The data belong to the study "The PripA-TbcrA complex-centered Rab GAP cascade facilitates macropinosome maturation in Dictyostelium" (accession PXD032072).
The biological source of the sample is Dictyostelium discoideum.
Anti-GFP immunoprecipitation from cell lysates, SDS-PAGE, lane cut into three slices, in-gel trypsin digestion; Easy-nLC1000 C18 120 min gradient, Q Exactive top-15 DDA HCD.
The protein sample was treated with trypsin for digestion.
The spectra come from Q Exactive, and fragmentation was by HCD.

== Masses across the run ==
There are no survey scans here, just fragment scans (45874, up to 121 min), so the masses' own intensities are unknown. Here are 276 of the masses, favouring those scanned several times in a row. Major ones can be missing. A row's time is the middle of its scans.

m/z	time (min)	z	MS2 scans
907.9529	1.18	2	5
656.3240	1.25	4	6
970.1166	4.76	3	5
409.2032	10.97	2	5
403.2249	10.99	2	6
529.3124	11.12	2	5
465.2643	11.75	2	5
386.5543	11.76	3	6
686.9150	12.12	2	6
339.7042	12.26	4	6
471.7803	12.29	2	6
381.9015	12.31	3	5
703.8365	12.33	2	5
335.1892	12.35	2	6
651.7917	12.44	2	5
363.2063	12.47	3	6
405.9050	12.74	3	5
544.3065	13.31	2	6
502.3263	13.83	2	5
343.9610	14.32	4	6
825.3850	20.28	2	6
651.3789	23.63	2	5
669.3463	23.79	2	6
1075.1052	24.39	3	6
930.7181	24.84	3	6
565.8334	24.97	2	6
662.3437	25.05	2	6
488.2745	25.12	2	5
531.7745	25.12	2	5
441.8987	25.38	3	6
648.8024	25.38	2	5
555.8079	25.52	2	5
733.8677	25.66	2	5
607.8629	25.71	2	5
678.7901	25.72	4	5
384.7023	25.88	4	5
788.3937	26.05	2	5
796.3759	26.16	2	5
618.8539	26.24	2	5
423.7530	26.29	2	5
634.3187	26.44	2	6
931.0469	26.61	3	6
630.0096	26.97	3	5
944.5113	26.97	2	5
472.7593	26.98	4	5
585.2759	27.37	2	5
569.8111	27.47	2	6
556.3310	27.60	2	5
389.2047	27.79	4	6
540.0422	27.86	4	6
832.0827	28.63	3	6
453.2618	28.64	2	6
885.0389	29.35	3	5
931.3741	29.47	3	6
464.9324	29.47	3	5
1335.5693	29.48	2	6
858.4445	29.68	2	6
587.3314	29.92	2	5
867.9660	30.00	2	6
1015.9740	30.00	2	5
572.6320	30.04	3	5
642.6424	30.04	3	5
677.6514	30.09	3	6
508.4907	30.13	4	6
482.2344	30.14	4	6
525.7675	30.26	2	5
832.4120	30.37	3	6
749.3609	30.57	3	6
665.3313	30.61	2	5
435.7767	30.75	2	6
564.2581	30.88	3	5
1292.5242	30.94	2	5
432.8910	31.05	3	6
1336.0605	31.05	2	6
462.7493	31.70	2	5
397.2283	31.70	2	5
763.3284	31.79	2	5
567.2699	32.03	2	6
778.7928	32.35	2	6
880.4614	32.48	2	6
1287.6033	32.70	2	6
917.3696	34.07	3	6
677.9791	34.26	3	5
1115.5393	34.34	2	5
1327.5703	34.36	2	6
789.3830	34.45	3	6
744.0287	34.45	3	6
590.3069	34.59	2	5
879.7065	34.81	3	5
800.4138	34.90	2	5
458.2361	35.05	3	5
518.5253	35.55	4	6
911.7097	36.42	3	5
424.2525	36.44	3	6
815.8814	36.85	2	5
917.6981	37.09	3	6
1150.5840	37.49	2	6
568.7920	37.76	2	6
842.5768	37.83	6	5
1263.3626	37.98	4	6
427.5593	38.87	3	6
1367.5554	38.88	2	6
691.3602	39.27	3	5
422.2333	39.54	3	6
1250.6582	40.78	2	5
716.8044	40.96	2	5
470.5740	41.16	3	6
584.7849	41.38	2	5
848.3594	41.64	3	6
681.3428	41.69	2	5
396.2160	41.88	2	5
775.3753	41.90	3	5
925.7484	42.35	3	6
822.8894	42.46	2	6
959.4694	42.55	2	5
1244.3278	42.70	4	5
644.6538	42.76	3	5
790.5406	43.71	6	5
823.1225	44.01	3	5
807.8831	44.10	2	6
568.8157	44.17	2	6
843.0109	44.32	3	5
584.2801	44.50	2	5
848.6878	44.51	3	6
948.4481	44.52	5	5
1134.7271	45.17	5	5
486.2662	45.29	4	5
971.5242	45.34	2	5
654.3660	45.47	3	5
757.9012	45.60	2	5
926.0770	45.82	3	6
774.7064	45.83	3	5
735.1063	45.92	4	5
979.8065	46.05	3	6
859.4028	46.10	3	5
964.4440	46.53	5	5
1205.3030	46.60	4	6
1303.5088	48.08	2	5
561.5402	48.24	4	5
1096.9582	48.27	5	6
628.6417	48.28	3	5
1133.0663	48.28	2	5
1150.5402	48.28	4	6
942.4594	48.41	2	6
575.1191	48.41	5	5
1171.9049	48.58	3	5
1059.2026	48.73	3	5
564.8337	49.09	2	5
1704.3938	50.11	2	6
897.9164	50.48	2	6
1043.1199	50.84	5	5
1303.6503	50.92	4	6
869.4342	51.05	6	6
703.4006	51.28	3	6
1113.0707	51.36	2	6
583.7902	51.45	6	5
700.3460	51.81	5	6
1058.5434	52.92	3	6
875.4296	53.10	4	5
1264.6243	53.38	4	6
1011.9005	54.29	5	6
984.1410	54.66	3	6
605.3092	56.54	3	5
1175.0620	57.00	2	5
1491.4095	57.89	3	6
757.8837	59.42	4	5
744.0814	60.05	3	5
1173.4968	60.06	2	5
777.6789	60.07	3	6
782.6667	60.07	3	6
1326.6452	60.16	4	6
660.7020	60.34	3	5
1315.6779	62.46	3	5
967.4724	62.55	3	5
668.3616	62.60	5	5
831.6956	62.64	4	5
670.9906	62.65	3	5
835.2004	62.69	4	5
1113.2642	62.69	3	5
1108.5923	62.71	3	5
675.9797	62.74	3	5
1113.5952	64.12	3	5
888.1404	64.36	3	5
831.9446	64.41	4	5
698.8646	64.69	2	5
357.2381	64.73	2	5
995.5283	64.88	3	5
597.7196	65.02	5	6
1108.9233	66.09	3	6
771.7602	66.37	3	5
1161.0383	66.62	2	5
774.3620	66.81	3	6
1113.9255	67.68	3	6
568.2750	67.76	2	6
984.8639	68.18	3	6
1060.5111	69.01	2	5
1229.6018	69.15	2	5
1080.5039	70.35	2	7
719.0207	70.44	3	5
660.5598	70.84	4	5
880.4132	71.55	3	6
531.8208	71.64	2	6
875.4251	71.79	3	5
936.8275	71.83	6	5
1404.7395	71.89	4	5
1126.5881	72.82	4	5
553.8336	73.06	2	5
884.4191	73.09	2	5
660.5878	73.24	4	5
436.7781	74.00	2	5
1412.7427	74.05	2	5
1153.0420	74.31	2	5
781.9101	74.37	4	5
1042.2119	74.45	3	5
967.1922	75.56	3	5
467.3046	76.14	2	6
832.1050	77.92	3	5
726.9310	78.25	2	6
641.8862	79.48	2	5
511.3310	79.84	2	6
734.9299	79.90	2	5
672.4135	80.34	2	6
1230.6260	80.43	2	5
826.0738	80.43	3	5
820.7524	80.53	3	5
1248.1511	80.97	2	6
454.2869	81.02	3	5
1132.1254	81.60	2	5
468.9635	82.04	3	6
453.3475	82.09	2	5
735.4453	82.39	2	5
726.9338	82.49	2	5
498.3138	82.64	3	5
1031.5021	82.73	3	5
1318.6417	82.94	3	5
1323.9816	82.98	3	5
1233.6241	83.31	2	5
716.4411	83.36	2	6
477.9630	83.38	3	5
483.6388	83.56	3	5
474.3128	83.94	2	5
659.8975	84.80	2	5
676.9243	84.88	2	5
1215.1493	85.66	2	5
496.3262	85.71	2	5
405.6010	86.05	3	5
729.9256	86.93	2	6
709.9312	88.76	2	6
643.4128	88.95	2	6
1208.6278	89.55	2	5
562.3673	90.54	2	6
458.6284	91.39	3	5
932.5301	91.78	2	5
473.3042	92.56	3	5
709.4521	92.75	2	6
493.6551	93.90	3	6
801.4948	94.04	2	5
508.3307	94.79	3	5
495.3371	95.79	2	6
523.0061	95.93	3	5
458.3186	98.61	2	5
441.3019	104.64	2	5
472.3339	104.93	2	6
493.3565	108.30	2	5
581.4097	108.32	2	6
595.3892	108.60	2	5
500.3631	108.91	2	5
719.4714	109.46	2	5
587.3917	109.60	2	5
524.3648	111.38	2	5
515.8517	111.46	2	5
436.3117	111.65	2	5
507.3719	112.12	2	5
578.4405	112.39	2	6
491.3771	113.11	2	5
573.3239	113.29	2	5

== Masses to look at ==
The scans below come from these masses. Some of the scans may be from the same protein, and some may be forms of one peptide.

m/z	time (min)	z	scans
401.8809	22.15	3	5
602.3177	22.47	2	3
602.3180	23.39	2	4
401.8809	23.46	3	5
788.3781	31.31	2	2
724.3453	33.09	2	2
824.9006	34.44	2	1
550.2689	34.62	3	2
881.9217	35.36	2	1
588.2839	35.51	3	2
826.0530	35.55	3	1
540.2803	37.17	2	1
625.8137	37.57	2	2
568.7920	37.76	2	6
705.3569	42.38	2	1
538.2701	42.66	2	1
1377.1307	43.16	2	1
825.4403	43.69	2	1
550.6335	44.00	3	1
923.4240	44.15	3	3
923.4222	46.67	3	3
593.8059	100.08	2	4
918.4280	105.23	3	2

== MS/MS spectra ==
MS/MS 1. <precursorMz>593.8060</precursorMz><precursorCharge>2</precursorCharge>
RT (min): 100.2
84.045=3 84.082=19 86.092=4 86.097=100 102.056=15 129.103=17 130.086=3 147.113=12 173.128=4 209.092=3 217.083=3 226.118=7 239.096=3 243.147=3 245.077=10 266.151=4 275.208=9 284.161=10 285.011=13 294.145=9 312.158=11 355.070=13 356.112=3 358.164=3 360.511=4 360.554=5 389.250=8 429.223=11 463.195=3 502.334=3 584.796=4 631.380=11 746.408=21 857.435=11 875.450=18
Fragment annotation:
147.113  y1
275.208  y2
389.250  y3
502.334  y4
631.380  y5
746.408  y6
875.450  y7
312.158  b3
129.103  y1-H2O
130.086  y1-NH3
857.435  y7-H2O
429.223  y7-H2O²⁺
294.145  b3-H2O
84.045  a1
284.161  a3
584.796  precursor-H2O²⁺
217.083  int. ED-CO
243.147  int. NK
245.077  int. ED
358.164  int. IED
84.082  imm(K-NH3)
86.097  imm(L/I)
102.056  imm(E)
Best candidate: (-17.03)-QSIEDELNKK
Certainty: almost certain

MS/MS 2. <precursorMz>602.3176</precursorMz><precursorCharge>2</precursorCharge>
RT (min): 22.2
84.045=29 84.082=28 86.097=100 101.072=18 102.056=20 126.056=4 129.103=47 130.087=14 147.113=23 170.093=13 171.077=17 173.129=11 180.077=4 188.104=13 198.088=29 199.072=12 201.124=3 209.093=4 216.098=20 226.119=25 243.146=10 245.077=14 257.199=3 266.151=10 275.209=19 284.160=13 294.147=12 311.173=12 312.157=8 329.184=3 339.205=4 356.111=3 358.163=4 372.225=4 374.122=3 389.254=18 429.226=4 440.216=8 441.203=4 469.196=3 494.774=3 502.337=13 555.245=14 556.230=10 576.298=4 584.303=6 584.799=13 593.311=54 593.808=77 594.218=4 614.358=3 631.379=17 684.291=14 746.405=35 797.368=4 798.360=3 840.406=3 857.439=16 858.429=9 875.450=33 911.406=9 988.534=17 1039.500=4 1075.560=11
Compared with scan 1, this peptide measures about 17.02 Da heavier. Shared peaks include scan 1's y1, y2, y3, y4, y5, y6 and y7. Moved by the same mass: that scan's b3 to 329.184.
Fragment annotation:
147.113  y1
275.209  y2
389.254  y3
502.337  y4
631.379  y5
746.405  y6
875.450  y7
988.534  y8
494.774  y8²⁺
1075.560  y9
216.098  b2
329.184  b3
129.103  y1-H2O
130.087  y1-NH3
257.199  y2-H2O
372.225  y3-NH3
614.358  y5-NH3
857.439  y7-H2O
858.429  y7-NH3
429.226  y7-H2O²⁺
198.088  b2-H2O
199.072  b2-NH3
311.173  b3-H2O
312.157  b3-NH3
440.216  b4-H2O
441.203  b4-NH3
555.245  b5-H2O
556.230  b5-NH3
684.291  b6-H2O
797.368  b7-H2O
798.360  b7-NH3
911.406  b8-H2O
1039.500  b9-H2O
101.072  a1
188.104  a2
593.311  precursor-H2O²⁺
593.808  precursor-NH3²⁺
173.129  int. SI-CO
201.124  int. SI
243.146  int. NK
245.077  int. ED
356.111  int. EDE-H2O
358.163  int. IED
374.122  int. EDE
84.045  imm(E-H2O)
84.082  imm(K-NH3)
86.097  imm(L/I)
102.056  imm(E)
Best candidate: QSIEDELNKK
Certainty: almost certain

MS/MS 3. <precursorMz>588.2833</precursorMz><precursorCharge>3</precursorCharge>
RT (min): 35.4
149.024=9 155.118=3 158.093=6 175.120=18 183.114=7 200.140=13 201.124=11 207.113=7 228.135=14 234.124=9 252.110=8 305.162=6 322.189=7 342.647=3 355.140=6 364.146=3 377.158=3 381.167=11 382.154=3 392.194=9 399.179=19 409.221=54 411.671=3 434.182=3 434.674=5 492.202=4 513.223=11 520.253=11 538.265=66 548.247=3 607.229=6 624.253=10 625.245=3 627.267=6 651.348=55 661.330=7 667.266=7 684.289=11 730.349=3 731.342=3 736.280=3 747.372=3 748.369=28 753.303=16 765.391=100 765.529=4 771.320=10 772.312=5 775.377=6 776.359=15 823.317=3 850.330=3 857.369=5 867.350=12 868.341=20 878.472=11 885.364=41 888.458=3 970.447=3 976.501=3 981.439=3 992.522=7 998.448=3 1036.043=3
Fragment annotation:
175.120  y1
322.189  y2
409.221  y3
538.265  y4
651.348  y5
765.391  y6
878.472  y7
992.522  y8
399.179  b3
513.223  b4
627.267  b5
684.289  b6
342.647  b6²⁺
771.320  b7
885.364  b8
998.448  b9
158.093  y1-NH3
305.162  y2-NH3
392.194  y3-NH3
520.253  y4-H2O
748.369  y6-NH3
381.167  b3-H2O
382.154  b3-NH3
667.266  b6-NH3
753.303  b7-H2O
377.158  b7-H2O²⁺
867.350  b8-H2O
868.341  b8-NH3
434.182  b8-H2O²⁺
434.674  b8-NH3²⁺
234.124  a2
857.369  a8
970.447  a9
200.140  int. NI-CO
228.135  int. NI
252.110  int. HN
Best candidate: NFHNNGSNINLESFR
Certainty: almost certain

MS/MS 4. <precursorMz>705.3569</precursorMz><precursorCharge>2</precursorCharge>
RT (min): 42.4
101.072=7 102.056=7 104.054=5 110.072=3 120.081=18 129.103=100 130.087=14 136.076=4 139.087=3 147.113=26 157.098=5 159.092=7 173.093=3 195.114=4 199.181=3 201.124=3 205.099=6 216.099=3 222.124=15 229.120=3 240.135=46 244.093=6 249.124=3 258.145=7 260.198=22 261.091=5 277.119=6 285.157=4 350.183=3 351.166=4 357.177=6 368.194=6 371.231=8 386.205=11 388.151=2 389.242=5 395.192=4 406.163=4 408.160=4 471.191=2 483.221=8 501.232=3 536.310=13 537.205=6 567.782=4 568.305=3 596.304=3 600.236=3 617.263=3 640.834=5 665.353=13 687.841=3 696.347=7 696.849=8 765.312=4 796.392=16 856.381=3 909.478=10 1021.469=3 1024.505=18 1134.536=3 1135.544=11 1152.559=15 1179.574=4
Fragment annotation:
147.113  y1
260.198  y2
389.242  y3
536.310  y4
665.353  y5
796.392  y6
909.478  y7
1024.505  y8
1152.559  y9
640.834  y10²⁺
258.145  b2
386.205  b3
501.232  b4
1021.469  b8
129.103  y1-H2O
130.087  y1-NH3
371.231  y3-H2O
1135.544  y9-NH3
567.782  y9-H2O²⁺
240.135  b2-H2O
368.194  b3-H2O
483.221  b4-H2O
596.304  b5-H2O
102.056  a1
696.347  precursor-H2O²⁺
201.124  int. DL-CO
216.099  int. QD-CO
229.120  int. DL
244.093  int. QD
249.124  int. EF-CO
261.091  int. ME
277.119  int. EF
357.177  int. QDL
388.151  int. EFE-H2O
406.163  int. EFE
408.160  int. MEF
537.205  int. MEFE
101.072  imm(Q)
104.054  imm(M)
120.081  imm(F)
696.849  precursor-H2O²⁺+i
Best candidate: EKQDLMEFEIK
Certainty: almost certain

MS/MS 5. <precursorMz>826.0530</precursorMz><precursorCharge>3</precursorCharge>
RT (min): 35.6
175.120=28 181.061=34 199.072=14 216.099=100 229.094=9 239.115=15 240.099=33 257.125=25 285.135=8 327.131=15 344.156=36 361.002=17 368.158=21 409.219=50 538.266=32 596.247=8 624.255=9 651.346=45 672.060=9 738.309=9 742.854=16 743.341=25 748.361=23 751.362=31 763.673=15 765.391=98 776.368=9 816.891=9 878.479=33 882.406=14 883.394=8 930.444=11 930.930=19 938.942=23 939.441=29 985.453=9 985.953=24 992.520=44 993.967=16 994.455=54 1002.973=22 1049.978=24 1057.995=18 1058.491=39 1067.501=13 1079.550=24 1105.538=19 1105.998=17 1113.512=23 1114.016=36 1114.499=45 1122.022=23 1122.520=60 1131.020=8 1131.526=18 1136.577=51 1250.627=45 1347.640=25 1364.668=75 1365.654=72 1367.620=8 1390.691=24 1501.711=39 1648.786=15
Against scan 3, the neutral mass is about 713.31 Da heavier. Shared peaks include scan 3's y1, y3, y4, y5, y6, y7 and y8.
Fragment annotation:
175.120  y1
409.219  y3
538.266  y4
651.346  y5
765.391  y6
878.479  y7
992.520  y8
1079.550  y9
1136.577  y10
1250.627  y11
1364.668  y12
1501.711  y13
751.362  y13²⁺
1648.786  y14
938.942  y16²⁺
1002.973  y17²⁺
1131.020  y19²⁺
216.099  b2
344.156  b3
748.361  y6-NH3
1347.640  y12-NH3
742.854  y13-NH3²⁺
993.967  y17-H2O²⁺
994.455  y17-NH3²⁺
1057.995  y18-H2O²⁺
1058.491  y18-NH3²⁺
1122.022  y19-H2O²⁺
1122.520  y19-NH3²⁺
199.072  b2-NH3
327.131  b3-NH3
229.094  int. NN
257.125  int. QQ
285.135  int. FH
939.441  y16²⁺+i
1131.526  y19²⁺+i
Best candidate: SQQQQNNFHNNGSNINLESFR
Certainty: almost certain

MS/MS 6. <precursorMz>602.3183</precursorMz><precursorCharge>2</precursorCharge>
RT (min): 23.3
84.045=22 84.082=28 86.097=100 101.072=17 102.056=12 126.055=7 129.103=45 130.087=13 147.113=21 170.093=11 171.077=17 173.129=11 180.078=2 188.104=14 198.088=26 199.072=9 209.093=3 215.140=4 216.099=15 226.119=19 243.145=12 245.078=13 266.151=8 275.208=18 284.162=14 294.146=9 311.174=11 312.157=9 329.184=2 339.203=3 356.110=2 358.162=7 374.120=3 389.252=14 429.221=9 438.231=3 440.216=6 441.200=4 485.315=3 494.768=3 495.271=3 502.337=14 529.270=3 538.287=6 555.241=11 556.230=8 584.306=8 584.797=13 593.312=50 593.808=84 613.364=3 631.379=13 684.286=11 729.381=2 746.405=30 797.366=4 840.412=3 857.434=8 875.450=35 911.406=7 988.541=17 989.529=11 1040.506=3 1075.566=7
Same precursor as scan 2. Shared peaks include that scan's y3, y4, y5, y6, y7, y8, y8²⁺ and y9.
Fragment annotation:
147.113  y1
275.208  y2
389.252  y3
502.337  y4
631.379  y5
746.405  y6
875.450  y7
438.231  y7²⁺
988.541  y8
494.768  y8²⁺
1075.566  y9
538.287  y9²⁺
216.099  b2
329.184  b3
129.103  y1-H2O
130.087  y1-NH3
485.315  y4-NH3
613.364  y5-H2O
729.381  y6-NH3
857.434  y7-H2O
429.221  y7-H2O²⁺
198.088  b2-H2O
199.072  b2-NH3
311.174  b3-H2O
312.157  b3-NH3
440.216  b4-H2O
441.200  b4-NH3
555.241  b5-H2O
556.230  b5-NH3
684.286  b6-H2O
797.366  b7-H2O
911.406  b8-H2O
101.072  a1
188.104  a2
593.312  precursor-H2O²⁺
593.808  precursor-NH3²⁺
243.145  int. NK
245.078  int. ED
356.110  int. EDE-H2O
358.162  int. IED
374.120  int. EDE
84.045  imm(E-H2O)
84.082  imm(K-NH3)
86.097  imm(L/I)
102.056  imm(E)
495.271  y8²⁺+i
Best candidate: QSIEDELNKK
Certainty: almost certain

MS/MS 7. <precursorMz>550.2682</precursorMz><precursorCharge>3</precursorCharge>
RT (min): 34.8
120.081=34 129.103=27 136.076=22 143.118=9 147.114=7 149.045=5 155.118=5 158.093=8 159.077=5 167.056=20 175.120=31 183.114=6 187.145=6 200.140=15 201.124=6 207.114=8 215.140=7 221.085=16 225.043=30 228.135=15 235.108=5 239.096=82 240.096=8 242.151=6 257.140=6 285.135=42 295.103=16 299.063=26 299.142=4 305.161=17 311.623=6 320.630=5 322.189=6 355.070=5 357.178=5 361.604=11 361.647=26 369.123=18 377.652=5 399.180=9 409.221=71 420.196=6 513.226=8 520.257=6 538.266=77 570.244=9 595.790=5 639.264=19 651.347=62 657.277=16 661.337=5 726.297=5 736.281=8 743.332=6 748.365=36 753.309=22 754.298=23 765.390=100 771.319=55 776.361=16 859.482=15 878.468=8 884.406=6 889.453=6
Relative to scan 3, the neutral mass is about 114.05 Da lighter. Shared peaks include that scan's y1, y2, y3, y4, y5, y6 and y7. Shifted by that mass: that scan's b3 to 285.135 (b2 here), b4 to 399.180 (b3 here), b5 to 513.226 (b4 here), b6 to 570.244 (b5 here), b7 to 657.277 (b6 here).
Fragment annotation:
175.120  y1
322.189  y2
409.221  y3
538.266  y4
651.347  y5
765.390  y6
878.468  y7
285.135  b2
399.180  b3
513.226  b4
570.244  b5
657.277  b6
771.319  b7
884.406  b8
158.093  y1-NH3
305.161  y2-NH3
520.257  y4-H2O
748.365  y6-NH3
639.264  b6-H2O
320.630  b6-NH3²⁺
753.309  b7-H2O
754.298  b7-NH3
377.652  b7-NH3²⁺
257.140  a2
200.140  int. NI-CO
207.114  int. SF-CO
228.135  int. NI
235.108  int. SF
357.178  int. NLE
120.081  imm(F)
Best candidate: FHNNGSNINLESFR
Certainty: almost certain

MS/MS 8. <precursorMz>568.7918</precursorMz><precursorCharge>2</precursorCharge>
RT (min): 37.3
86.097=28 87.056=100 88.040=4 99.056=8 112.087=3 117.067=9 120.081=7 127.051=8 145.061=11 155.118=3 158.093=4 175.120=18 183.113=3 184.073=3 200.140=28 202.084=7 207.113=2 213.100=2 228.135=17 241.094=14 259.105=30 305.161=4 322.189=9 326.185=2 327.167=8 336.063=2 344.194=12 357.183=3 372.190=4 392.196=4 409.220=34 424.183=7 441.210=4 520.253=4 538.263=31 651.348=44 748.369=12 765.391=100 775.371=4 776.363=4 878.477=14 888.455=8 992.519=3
Compared with scan 7, this peptide measures about 512.21 Da lighter. Shared peaks include scan 7's y1, y2, y3, y4, y5, y6 and y7. Moved by the same mass: that scan's b6 to 145.061 (b2 here), b7 to 259.105 (b3 here), b8 to 372.190 (b4 here).
Fragment annotation:
175.120  y1
322.189  y2
409.220  y3
538.263  y4
651.348  y5
765.391  y6
878.477  y7
992.519  y8
145.061  b2
259.105  b3
372.190  b4
158.093  y1-NH3
305.161  y2-NH3
392.196  y3-NH3
520.253  y4-H2O
748.369  y6-NH3
127.051  b2-H2O
241.094  b3-H2O
117.067  a2
344.194  a4
184.073  int. SN-H2O
200.140  int. NI-CO
202.084  int. SN
228.135  int. NI
86.097  imm(L/I)
87.056  imm(N)
112.087  imm(R-NH3)
120.081  imm(F)
Best candidate: GSNINLESFR
Certainty: almost certain

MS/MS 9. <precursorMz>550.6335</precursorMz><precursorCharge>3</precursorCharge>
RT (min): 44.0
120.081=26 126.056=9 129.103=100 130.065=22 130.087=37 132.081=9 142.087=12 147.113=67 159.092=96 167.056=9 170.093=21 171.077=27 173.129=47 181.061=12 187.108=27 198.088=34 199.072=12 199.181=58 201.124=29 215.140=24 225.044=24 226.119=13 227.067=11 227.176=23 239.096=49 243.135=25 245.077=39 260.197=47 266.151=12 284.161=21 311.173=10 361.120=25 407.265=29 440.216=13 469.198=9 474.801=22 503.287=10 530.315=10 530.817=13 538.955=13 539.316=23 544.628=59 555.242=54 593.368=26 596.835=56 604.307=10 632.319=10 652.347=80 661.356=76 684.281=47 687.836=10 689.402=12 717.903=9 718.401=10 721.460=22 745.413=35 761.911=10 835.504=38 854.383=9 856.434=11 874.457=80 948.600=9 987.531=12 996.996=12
Compared with scan 6, the neutral mass is about 446.26 Da heavier. Shared peaks include that scan's y1. Shifted by that mass, divided by the ion's charge: that scan's y2 to 721.460 (y5 here), y3 to 835.504 (y6 here), y4 to 948.600 (y7 here), y7²⁺ to 661.356 (y10²⁺ here), y8²⁺ to 717.903 (y11²⁺ here).
Fragment annotation:
147.113  y1
260.197  y2
407.265  y3
593.368  y4
721.460  y5
835.504  y6
948.600  y7
474.801  y7²⁺
539.316  y8²⁺
596.835  y9²⁺
661.356  y10²⁺
717.903  y11²⁺
129.103  y1-H2O
130.087  y1-NH3
530.315  y8-H2O²⁺
652.347  y10-H2O²⁺
198.088  b2-H2O
199.072  b2-NH3
311.173  b3-H2O
440.216  b4-H2O
555.242  b5-H2O
684.281  b6-H2O
544.628  precursor-H2O³⁺
173.129  int. SI-CO
201.124  int. SI
215.140  int. IE-CO
227.067  int. ED-H2O
243.135  int. IE
245.077  int. ED
120.081  imm(F)
530.817  y8-H2O²⁺+i
718.401  y11²⁺+i
Best candidate: QSIEDELNKK(+58.01)FLK
Certainty: more likely than not

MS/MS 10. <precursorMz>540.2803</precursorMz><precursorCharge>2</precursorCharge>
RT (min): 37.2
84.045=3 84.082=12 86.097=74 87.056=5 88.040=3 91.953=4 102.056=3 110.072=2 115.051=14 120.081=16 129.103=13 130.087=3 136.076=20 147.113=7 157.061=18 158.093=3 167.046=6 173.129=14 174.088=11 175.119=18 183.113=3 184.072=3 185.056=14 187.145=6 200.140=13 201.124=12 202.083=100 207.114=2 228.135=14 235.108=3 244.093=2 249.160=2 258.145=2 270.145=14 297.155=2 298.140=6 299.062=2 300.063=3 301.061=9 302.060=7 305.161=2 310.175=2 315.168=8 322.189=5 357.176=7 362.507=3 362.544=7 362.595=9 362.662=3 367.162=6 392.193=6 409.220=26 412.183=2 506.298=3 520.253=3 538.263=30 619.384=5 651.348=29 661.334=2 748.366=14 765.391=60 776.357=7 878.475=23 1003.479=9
Compared with scan 8, this peptide measures about 57.02 Da lighter. Recurring here: scan 8's y1, y2, y3, y4, y5, y6 and y7. Moved by the same mass: that scan's b3 to 202.083 (b2 here), b4 to 315.168 (b3 here).
Fragment annotation:
175.119  y1
322.189  y2
409.220  y3
538.263  y4
651.348  y5
765.391  y6
878.475  y7
202.083  b2
315.168  b3
158.093  y1-NH3
305.161  y2-NH3
392.193  y3-NH3
520.253  y4-H2O
748.366  y6-NH3
184.072  b2-H2O
185.056  b2-NH3
297.155  b3-H2O
298.140  b3-NH3
412.183  b4-NH3
174.088  a2
200.140  int. NI-CO
207.114  int. SF-CO
228.135  int. NI
235.108  int. SF
357.176  int. NLE
84.045  imm(E-H2O)
86.097  imm(L/I)
87.056  imm(N)
102.056  imm(E)
120.081  imm(F)
Best candidate: SNINLESFR
Certainty: almost certain

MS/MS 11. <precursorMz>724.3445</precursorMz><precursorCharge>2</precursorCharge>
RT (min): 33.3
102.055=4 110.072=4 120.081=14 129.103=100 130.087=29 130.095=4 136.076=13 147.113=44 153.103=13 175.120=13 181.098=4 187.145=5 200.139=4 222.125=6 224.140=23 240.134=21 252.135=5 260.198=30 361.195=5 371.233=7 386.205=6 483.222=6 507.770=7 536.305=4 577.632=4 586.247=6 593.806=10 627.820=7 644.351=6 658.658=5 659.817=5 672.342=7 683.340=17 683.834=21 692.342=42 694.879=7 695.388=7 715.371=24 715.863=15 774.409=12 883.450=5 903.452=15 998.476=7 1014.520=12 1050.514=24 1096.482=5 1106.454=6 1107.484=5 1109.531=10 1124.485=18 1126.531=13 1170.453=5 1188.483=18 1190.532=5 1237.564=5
Relative to scan 4, the neutral mass is about 37.98 Da heavier. Shared peaks include scan 4's b3, y1, y2 and y4. Shifted by that mass, divided by the ion's charge: that scan's y9 to 1190.532, y10²⁺ to 659.817.
Fragment annotation:
147.113  y1
260.198  y2
536.305  y4
1190.532  y9
659.817  y10²⁺
386.205  b3
1188.483  b9
129.103  y1-H2O
130.087  y1-NH3
371.233  y3-H2O
998.476  y8-CH4SO
1126.531  y9-CH4SO
627.820  y10-CH4SO²⁺
240.134  b2-H2O
1124.485  b9-CH4SO
1170.453  b9-H2O
1237.564  b10-CH4SO
102.055  a1
692.342  precursor-CH4SO²⁺
120.081  imm(F)
Best candidate: EKQDLM(+15.99)EFEIK plus a sodium ion in place of a proton (+21.982 Da), site not determined
Certainty: highly likely

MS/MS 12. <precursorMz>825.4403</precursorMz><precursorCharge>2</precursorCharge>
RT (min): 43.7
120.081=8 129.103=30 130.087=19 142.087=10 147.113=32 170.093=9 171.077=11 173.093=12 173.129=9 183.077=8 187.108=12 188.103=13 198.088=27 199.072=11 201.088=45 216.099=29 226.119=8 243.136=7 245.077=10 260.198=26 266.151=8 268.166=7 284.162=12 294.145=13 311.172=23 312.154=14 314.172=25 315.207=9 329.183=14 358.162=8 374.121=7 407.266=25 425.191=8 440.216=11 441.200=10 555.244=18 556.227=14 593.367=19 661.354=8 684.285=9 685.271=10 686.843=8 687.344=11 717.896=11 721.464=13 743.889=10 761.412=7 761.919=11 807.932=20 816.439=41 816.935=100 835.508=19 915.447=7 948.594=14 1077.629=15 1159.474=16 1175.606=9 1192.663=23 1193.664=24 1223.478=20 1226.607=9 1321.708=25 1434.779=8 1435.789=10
Compared with scan 6, the neutral mass is about 446.24 Da heavier. The peaks in common include that scan's b2, b3 and y1. Shifted by that mass: that scan's y2 to 721.464 (y5 here), y3 to 835.508 (y6 here), y4 to 948.594 (y7 here), y5 to 1077.629 (y8 here), y6 to 1192.663 (y9 here).
Fragment annotation:
147.113  y1
260.198  y2
407.266  y3
593.367  y4
721.464  y5
835.508  y6
948.594  y7
1077.629  y8
1192.663  y9
1321.708  y10
661.354  y10²⁺
1434.779  y11
717.896  y11²⁺
761.412  y12²⁺
216.099  b2
329.183  b3
129.103  y1-H2O
130.087  y1-NH3
198.088  b2-H2O
199.072  b2-NH3
311.172  b3-H2O
312.154  b3-NH3
440.216  b4-H2O
441.200  b4-NH3
555.244  b5-H2O
556.227  b5-NH3
684.285  b6-H2O
685.271  b6-NH3
1226.607  b10-NH3
686.843  b11-H2O²⁺
687.344  b11-NH3²⁺
188.103  a2
816.439  precursor-H2O²⁺
816.935  precursor-NH3²⁺
243.136  int. IE
245.077  int. ED
358.162  int. IED
374.121  int. EDE
120.081  imm(F)
761.919  y12²⁺+i
1193.664  y9+i
1435.789  y11+i
Best candidate: QSIEDELNKK(+58.01)FLK
Certainty: more likely than not

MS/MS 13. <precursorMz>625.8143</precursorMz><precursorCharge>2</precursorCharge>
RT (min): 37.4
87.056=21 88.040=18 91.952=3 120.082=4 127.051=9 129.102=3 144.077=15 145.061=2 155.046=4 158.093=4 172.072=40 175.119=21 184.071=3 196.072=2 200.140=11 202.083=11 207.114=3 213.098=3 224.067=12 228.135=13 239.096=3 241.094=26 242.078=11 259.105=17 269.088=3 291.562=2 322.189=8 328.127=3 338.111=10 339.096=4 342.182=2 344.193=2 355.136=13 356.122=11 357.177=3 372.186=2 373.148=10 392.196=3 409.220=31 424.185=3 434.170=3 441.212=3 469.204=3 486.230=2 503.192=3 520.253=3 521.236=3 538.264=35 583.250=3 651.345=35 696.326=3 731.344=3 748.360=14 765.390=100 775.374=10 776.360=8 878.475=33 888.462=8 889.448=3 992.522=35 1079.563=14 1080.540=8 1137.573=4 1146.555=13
Against scan 8, this peptide measures about 114.05 Da heavier. Shared peaks include scan 8's y1, y2, y3, y4, y5, y6, y7 and y8. Moved by the same mass: scan 8's b2 to 259.105 (b3 here), b3 to 373.148 (b4 here), b4 to 486.230 (b5 here).
Fragment annotation:
175.119  y1
322.189  y2
409.220  y3
538.264  y4
651.345  y5
765.390  y6
878.475  y7
992.522  y8
172.072  b2
259.105  b3
373.148  b4
486.230  b5
158.093  y1-NH3
392.196  y3-NH3
520.253  y4-H2O
521.236  y4-NH3
748.360  y6-NH3
155.046  b2-NH3
241.094  b3-H2O
242.078  b3-NH3
355.136  b4-H2O
356.122  b4-NH3
469.204  b5-NH3
583.250  b6-NH3
696.326  b7-NH3
87.056  a1
144.077  a2
127.051  int. GS-H2O
145.061  int. GS
184.071  int. SN-H2O
200.140  int. NI-CO
202.083  int. SN
228.135  int. NI
357.177  int. NLE
372.186  int. GSNI
120.082  imm(F)
Best candidate: NGSNINLESFR
Certainty: almost certain

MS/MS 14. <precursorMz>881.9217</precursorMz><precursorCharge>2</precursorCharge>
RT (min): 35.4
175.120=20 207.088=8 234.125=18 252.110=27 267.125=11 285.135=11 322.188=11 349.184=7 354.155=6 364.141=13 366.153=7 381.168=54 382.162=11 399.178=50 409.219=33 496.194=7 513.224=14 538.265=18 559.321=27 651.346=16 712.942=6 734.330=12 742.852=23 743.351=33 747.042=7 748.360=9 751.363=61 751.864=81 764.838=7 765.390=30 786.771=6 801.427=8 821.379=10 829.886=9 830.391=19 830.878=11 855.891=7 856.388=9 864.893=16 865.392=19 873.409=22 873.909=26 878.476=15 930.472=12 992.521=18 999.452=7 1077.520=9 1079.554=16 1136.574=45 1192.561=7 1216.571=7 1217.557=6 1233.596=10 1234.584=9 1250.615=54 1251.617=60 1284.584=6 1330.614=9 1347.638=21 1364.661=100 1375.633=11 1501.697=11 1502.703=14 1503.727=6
The same neutral mass as scan 3, in a different charge state and at about the same time. Shared peaks include that scan's y1, y2, y3, y4, y5, y6, y7 and y8.
Fragment annotation:
175.120  y1
322.188  y2
409.219  y3
538.265  y4
651.346  y5
765.390  y6
878.476  y7
992.521  y8
1079.554  y9
1136.574  y10
1250.615  y11
1364.661  y12
751.363  y13²⁺
399.178  b3
513.224  b4
748.360  y6-NH3
1233.596  y11-NH3
1347.638  y12-NH3
742.852  y13-NH3²⁺
381.168  b3-H2O
496.194  b4-NH3
234.125  a2
873.409  precursor-NH3²⁺
252.110  int. HN
285.135  int. FH
366.153  int. HNN
743.351  y13-NH3²⁺+i
751.864  y13²⁺+i
873.909  precursor-NH3²⁺+i
1251.617  y11+i
Best candidate: NFHNNGSNINLESFR
Certainty: almost certain

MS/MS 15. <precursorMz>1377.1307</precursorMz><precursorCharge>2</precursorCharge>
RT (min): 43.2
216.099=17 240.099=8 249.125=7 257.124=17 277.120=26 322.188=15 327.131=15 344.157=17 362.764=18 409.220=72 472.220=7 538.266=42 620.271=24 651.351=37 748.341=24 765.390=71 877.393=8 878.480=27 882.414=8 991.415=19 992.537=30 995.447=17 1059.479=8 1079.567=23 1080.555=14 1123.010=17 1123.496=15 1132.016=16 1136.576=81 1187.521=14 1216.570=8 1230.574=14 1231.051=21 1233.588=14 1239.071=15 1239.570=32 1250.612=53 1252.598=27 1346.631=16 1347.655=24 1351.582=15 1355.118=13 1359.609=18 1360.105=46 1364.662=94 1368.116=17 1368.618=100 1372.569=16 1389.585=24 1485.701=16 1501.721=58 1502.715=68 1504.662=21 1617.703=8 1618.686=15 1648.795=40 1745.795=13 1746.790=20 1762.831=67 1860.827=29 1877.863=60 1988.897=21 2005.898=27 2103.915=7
Relative to scan 5, this peptide measures about 277.11 Da heavier. The peaks in common include scan 5's y6, y7, y9, y10, y11, y12, y13 and y14.
Fragment annotation:
322.188  y2
409.220  y3
538.266  y4
651.351  y5
765.390  y6
878.480  y7
1079.567  y9
1136.576  y10
1250.612  y11
1364.662  y12
1501.721  y13
1648.795  y14
1762.831  y15
1877.863  y16
2005.898  y17
1239.071  y21²⁺
277.120  b2
620.271  b5
991.415  b8
1389.585  b11
1233.588  y11-NH3
1347.655  y12-NH3
1745.795  y15-NH3
1860.827  y16-NH3
1988.897  y17-NH3
1123.010  y19-NH3²⁺
1372.569  b11-NH3
249.125  a2
1368.116  precursor-H2O²⁺
1368.618  precursor-NH3²⁺
216.099  int. SQ
257.124  int. QQ
344.157  int. SQQ
472.220  int. SQQQ
1239.570  y21²⁺+i
1502.715  y13+i
1746.790  y15-NH3+i
Best candidate: FESQQQQN(+0.98)NFHNNGSNINLESFR
Certainty: highly likely
Alternatives: FESQQQQNN(+0.98)FHNNGSNINLESFR (less likely)
Too few site-determining ions to place the modification firmly.

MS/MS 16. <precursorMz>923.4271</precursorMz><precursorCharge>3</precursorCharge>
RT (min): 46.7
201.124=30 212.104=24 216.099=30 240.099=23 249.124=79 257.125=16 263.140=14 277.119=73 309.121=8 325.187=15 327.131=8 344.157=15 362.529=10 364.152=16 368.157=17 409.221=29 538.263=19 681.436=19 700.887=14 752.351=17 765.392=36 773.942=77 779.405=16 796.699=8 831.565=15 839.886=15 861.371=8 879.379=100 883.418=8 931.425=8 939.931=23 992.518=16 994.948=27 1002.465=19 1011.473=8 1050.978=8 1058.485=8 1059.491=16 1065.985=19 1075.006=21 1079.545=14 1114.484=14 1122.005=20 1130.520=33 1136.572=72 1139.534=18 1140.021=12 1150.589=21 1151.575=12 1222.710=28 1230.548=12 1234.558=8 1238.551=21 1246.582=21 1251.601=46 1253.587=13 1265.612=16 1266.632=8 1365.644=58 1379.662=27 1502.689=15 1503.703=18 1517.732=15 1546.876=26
Fragment annotation:
409.221  y3
538.263  y4
765.392  y6
992.518  y8
1079.545  y9
1136.572  y10
1075.006  y18²⁺
1246.582  y21²⁺
277.119  b2
364.152  b3
1065.985  y18-H2O²⁺
1130.520  y19-NH3²⁺
249.124  a2
344.157  int. SQQ
Best candidate: FESQQQQNNFH(+15.99)NNGSNINLESFR
Certainty: less likely

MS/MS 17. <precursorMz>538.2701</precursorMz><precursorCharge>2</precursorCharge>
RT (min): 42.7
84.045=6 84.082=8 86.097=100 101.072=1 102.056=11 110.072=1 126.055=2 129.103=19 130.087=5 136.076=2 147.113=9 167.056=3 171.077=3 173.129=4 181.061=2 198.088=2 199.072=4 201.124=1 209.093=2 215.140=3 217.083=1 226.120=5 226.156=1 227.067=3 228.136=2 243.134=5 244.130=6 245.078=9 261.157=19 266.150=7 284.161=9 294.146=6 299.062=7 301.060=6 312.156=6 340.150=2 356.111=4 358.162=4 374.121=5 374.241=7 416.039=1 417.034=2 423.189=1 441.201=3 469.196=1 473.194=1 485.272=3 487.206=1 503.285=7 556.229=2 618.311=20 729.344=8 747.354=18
Compared with scan 2, the neutral mass is about 128.10 Da lighter. Shared peaks include that scan's y1. Shifted by that mass: scan 2's y3 to 261.157 (y2 here), y4 to 374.241 (y3 here), y5 to 503.285 (y4 here), y6 to 618.311 (y5 here), y7 to 747.354 (y6 here).
Fragment annotation:
147.113  y1
261.157  y2
374.241  y3
503.285  y4
618.311  y5
747.354  y6
129.103  y1-H2O
130.087  y1-NH3
244.130  y2-NH3
485.272  y4-H2O
729.344  y6-H2O
198.088  b2-H2O
199.072  b2-NH3
312.156  b3-NH3
441.201  b4-NH3
556.229  b5-NH3
101.072  a1
173.129  int. SI-CO
201.124  int. SI
215.140  int. IE-CO
217.083  int. ED-CO
227.067  int. ED-H2O
228.136  int. LN
243.134  int. IE
245.078  int. ED
340.150  int. IED-H2O
356.111  int. EDE-H2O
358.162  int. IED
374.121  int. EDE
487.206  int. IEDE
84.045  imm(E-H2O)
84.082  imm(K-NH3)
86.097  imm(L/I)
102.056  imm(E)
Best candidate: QSIEDELNK
Certainty: almost certain

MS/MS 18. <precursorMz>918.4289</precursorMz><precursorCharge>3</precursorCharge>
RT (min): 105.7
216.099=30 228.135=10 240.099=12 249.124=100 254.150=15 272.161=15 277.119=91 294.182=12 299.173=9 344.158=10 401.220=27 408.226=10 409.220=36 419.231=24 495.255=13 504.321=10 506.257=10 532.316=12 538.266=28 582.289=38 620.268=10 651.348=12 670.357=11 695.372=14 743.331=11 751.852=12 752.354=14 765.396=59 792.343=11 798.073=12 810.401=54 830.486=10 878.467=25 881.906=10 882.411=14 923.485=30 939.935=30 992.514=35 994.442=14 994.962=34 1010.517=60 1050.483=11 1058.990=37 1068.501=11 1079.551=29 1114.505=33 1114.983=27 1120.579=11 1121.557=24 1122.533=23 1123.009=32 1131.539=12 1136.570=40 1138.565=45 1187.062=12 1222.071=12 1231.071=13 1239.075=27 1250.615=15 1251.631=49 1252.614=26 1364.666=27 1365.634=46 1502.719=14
The same neutral mass as scan 15, in a different charge state, but 63 min later. A modification may sit on another residue here, which would move the fragments between the two sites. Shared peaks include scan 15's y4, y5, y6, y7, y9, y10, y11 and y21²⁺.
Fragment annotation:
409.220  y3
538.266  y4
651.348  y5
765.396  y6
878.467  y7
992.514  y8
1079.551  y9
1136.570  y10
1250.615  y11
1365.634  y12
1502.719  y13
751.852  y13²⁺
882.411  y15²⁺
1131.539  y19²⁺
1239.075  y21²⁺
277.119  b2
620.268  b5
743.331  y13-NH3²⁺
994.442  y17-H2O²⁺
994.962  y17-NH3²⁺
1058.990  y18-NH3²⁺
1122.533  y19-H2O²⁺
1123.009  y19-NH3²⁺
249.124  a2
216.099  int. SQ
228.135  int. NI
344.158  int. SQQ
752.354  y13²⁺+i
Best candidate: FESQQQQNNFHN(+0.98)NGSNINLESFR
Certainty: more likely than not
Alternatives: FESQQQQNNFHNN(+0.98)GSNINLESFR (less likely)
Too few site-determining ions to place the modification firmly.

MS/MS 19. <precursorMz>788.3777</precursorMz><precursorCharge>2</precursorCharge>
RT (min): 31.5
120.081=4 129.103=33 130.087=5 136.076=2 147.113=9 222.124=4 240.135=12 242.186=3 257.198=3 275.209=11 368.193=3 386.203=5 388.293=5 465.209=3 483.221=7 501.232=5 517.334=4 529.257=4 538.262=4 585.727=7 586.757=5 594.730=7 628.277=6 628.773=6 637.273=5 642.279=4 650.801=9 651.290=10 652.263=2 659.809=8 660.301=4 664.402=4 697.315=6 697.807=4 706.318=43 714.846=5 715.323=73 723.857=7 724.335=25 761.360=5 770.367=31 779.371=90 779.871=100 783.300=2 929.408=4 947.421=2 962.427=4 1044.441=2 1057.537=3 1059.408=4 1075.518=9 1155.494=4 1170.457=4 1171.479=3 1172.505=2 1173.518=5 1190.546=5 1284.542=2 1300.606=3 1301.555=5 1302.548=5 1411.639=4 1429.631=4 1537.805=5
Compared with scan 4, this peptide measures about 166.04 Da heavier. The peaks in common include scan 4's b3, b4 and y1. Shifted by that mass, divided by the ion's charge: scan 4's y6 to 962.427 (y7 here), y7 to 1075.518 (y8 here), y8 to 1190.546 (y9 here), y10²⁺ to 723.857 (y11²⁺ here).
Fragment annotation:
147.113  y1
275.209  y2
388.293  y3
517.334  y4
664.402  y5
962.427  y7
1075.518  y8
538.262  y8²⁺
1190.546  y9
659.809  y10²⁺
723.857  y11²⁺
386.203  b3
501.232  b4
1059.408  b8
594.730  b9²⁺
1301.555  b10
1429.631  b11
715.323  b11²⁺
129.103  y1-H2O
130.087  y1-NH3
257.198  y2-H2O
529.257  y8-H2O²⁺
1173.518  y9-NH3
1300.606  y10-H2O
650.801  y10-H2O²⁺
651.290  y10-NH3²⁺
714.846  y11-H2O²⁺
240.135  b2-H2O
368.193  b3-H2O
483.221  b4-H2O
1170.457  b9-H2O
585.727  b9-H2O²⁺
642.279  b10-H2O²⁺
1411.639  b11-H2O
706.318  b11-H2O²⁺
779.371  precursor-H2O²⁺
779.871  precursor-NH3²⁺
242.186  int. IK
120.081  imm(F)
1302.548  b10+i
Best candidate: EKQDLMEFEIKK and a calcium ion in place of two protons (+37.947 Da), position not fixed by the fragments
Certainty: highly likely

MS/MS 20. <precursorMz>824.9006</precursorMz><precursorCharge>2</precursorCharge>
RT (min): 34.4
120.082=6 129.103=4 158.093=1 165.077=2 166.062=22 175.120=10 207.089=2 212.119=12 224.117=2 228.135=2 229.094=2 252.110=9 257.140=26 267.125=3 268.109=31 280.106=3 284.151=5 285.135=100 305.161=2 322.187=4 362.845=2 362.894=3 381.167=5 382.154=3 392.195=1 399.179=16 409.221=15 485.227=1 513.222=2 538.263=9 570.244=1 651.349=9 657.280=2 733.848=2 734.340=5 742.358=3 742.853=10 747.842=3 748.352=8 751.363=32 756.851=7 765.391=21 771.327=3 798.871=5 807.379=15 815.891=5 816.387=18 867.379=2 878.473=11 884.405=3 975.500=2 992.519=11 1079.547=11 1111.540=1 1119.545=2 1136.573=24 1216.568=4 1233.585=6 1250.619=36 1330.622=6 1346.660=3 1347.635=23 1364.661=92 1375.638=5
Same neutral mass as scan 7, in a different charge state and at about the same time. The peaks in common include that scan's b8, y1, y2, y3, y4, y5, y6 and y7.
Fragment annotation:
175.120  y1
322.187  y2
409.221  y3
538.263  y4
651.349  y5
765.391  y6
878.473  y7
992.519  y8
1079.547  y9
1136.573  y10
1250.619  y11
1364.661  y12
751.363  y13²⁺
285.135  b2
399.179  b3
513.222  b4
570.244  b5
657.280  b6
771.327  b7
884.405  b8
1111.540  b10
158.093  y1-NH3
305.161  y2-NH3
392.195  y3-NH3
975.500  y8-NH3
1119.545  y10-NH3
1233.585  y11-NH3
1346.660  y12-H2O
1347.635  y12-NH3
742.358  y13-H2O²⁺
742.853  y13-NH3²⁺
267.125  b2-H2O
381.167  b3-H2O
382.154  b3-NH3
867.379  b8-NH3
257.140  a2
485.227  a4
815.891  precursor-H2O²⁺
816.387  precursor-NH3²⁺
224.117  int. HN-CO
228.135  int. NI
229.094  int. NN
252.110  int. HN
120.082  imm(F)
Best candidate: FHNNGSNINLESFR
Certainty: almost certain

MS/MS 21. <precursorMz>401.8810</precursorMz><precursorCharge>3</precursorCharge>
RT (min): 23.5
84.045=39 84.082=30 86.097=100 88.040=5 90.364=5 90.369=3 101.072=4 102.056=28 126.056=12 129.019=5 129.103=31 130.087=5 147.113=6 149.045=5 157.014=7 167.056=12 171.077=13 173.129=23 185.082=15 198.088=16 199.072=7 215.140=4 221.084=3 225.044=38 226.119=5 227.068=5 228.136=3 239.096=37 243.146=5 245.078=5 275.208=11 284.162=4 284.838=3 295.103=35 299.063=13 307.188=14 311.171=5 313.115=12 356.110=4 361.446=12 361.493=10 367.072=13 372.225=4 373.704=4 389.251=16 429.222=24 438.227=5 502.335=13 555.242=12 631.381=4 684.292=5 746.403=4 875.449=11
The same neutral mass as scan 2, at another charge. Recurring here: that scan's y1, y2, y3, y4, y5, y6 and y7.
Fragment annotation:
147.113  y1
275.208  y2
389.251  y3
502.335  y4
631.381  y5
746.403  y6
373.704  y6²⁺
875.449  y7
438.227  y7²⁺
129.103  y1-H2O
130.087  y1-NH3
372.225  y3-NH3
307.188  y5-H2O²⁺
429.222  y7-H2O²⁺
198.088  b2-H2O
199.072  b2-NH3
311.171  b3-H2O
555.242  b5-H2O
684.292  b6-H2O
101.072  a1
84.045  imm(E-H2O)
84.082  imm(K-NH3)
86.097  imm(L/I)
88.040  imm(D)
102.056  imm(E)
Best candidate: QSIEDELNKK
Certainty: almost certain

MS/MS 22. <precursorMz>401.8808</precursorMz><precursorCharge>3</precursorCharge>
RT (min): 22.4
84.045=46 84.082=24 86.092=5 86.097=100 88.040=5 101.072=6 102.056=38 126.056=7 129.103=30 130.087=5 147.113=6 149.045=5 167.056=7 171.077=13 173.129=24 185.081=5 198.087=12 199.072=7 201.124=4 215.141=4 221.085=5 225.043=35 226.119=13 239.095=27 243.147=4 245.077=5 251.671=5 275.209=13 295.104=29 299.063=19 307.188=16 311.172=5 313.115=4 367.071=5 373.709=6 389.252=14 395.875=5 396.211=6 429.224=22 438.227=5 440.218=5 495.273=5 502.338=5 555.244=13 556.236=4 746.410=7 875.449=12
Same neutral mass as scan 2, at another charge and at about the same time. Recurring here: that scan's y1, y2, y3, y4, y6 and y7.
Fragment annotation:
147.113  y1
275.209  y2
389.252  y3
502.338  y4
251.671  y4²⁺
746.410  y6
373.709  y6²⁺
875.449  y7
438.227  y7²⁺
129.103  y1-H2O
130.087  y1-NH3
307.188  y5-H2O²⁺
429.224  y7-H2O²⁺
198.087  b2-H2O
199.072  b2-NH3
311.172  b3-H2O
440.218  b4-H2O
555.244  b5-H2O
101.072  a1
395.875  precursor-H2O³⁺
173.129  int. SI-CO
201.124  int. SI
243.147  int. NK
245.077  int. ED
84.045  imm(E-H2O)
84.082  imm(K-NH3)
86.097  imm(L/I)
88.040  imm(D)
102.056  imm(E)
396.211  precursor-H2O³⁺+i
Best candidate: QSIEDELNKK
Certainty: almost certain

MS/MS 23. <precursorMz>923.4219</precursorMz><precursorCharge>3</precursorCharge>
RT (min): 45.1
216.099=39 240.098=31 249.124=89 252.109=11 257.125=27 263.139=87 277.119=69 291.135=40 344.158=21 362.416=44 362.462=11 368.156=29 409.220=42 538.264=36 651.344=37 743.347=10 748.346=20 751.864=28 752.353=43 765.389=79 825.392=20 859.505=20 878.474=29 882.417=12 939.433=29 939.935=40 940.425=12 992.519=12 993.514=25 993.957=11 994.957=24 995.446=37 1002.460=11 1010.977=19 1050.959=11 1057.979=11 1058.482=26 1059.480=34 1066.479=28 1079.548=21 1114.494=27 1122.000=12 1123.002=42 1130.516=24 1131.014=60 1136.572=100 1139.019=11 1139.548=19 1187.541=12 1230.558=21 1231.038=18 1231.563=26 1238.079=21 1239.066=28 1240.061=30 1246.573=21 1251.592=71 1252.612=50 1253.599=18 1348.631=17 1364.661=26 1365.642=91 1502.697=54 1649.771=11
Against scan 15, the neutral mass is about 15.00 Da heavier. Shared peaks include that scan's y3, y4, y5, y6, y7, y9, y10 and y12. Moved by the same mass, divided by the ion's charge: scan 15's y21²⁺ to 1246.573.
Fragment annotation:
409.220  y3
538.264  y4
651.344  y5
765.389  y6
878.474  y7
992.519  y8
1079.548  y9
1136.572  y10
1364.661  y12
1010.977  y17²⁺
1139.019  y19²⁺
1246.573  y21²⁺
277.119  b2
1002.460  y17-NH3²⁺
1066.479  y18-NH3²⁺
1130.516  y19-NH3²⁺
249.124  a2
344.158  int. SQQ
1131.014  y19-NH3²⁺+i
Best candidate: FESQQQQNNFH(+15.99)NNGSNINLESFR
Certainty: more likely than not

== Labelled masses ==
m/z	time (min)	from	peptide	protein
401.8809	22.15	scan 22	QSIEDELNKK	DDB_G0275795
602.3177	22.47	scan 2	QSIEDELNKK	DDB_G0275795
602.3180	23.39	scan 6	QSIEDELNKK	DDB_G0275795
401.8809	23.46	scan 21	QSIEDELNKK	DDB_G0275795
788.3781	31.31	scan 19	EKQDLMEFEIKK with a calcium ion in place of two protons (+37.947 Da) (unlocalised)	DDB_G0275795
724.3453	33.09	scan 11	EKQDLM(+15.99)EFEIK + a sodium ion in place of a proton (+21.982 Da) (site open)	DDB_G0275795
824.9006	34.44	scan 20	FHNNGSNINLESFR	DDB_G0275795
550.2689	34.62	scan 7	FHNNGSNINLESFR	DDB_G0275795
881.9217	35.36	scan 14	NFHNNGSNINLESFR	DDB_G0275795
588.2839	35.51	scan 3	NFHNNGSNINLESFR	DDB_G0275795
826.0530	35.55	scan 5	SQQQQNNFHNNGSNINLESFR	DDB_G0275795
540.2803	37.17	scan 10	SNINLESFR	DDB_G0275795
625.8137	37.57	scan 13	NGSNINLESFR	DDB_G0275795
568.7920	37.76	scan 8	GSNINLESFR	DDB_G0275795
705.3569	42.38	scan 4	EKQDLMEFEIK	DDB_G0275795
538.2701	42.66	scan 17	QSIEDELNK	DDB_G0275795
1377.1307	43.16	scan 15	FESQQQQN(+0.98)NFHNNGSNINLESFR (site uncertain)	DDB_G0275795
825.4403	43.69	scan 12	QSIEDELNKK(+58.01)FLK (uncertain)	DDB_G0275795, if the peptide is right
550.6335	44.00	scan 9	QSIEDELNKK(+58.01)FLK (uncertain)	DDB_G0275795, if the peptide is right
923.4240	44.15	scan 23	FESQQQQNNFH(+15.99)NNGSNINLESFR (uncertain)	DDB_G0275795, if the peptide is right
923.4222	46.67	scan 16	FESQQQQNNFH(+15.99)NNGSNINLESFR (only a guess)	DDB_G0275795, if the peptide is right
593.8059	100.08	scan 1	(-17.03)-QSIEDELNKK	DDB_G0275795
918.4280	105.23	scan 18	FESQQQQNNFHN(+0.98)NGSNINLESFR (site uncertain)	DDB_G0275795

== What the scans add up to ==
- Scans 1, 2, 3, 4, 5, 6, 7, 8, 10, 11, 13, 14, 15, 17, 18, 19, 20, 21 and 22: 11 peptides of PH domain-containing protein DDB_G0275795 (DDB_G0275795, Q1ZXL0). These scans cover residues 460-492 and 496-507 of its 808 residues. Scans 9, 12, 16 and 23 may belong here too.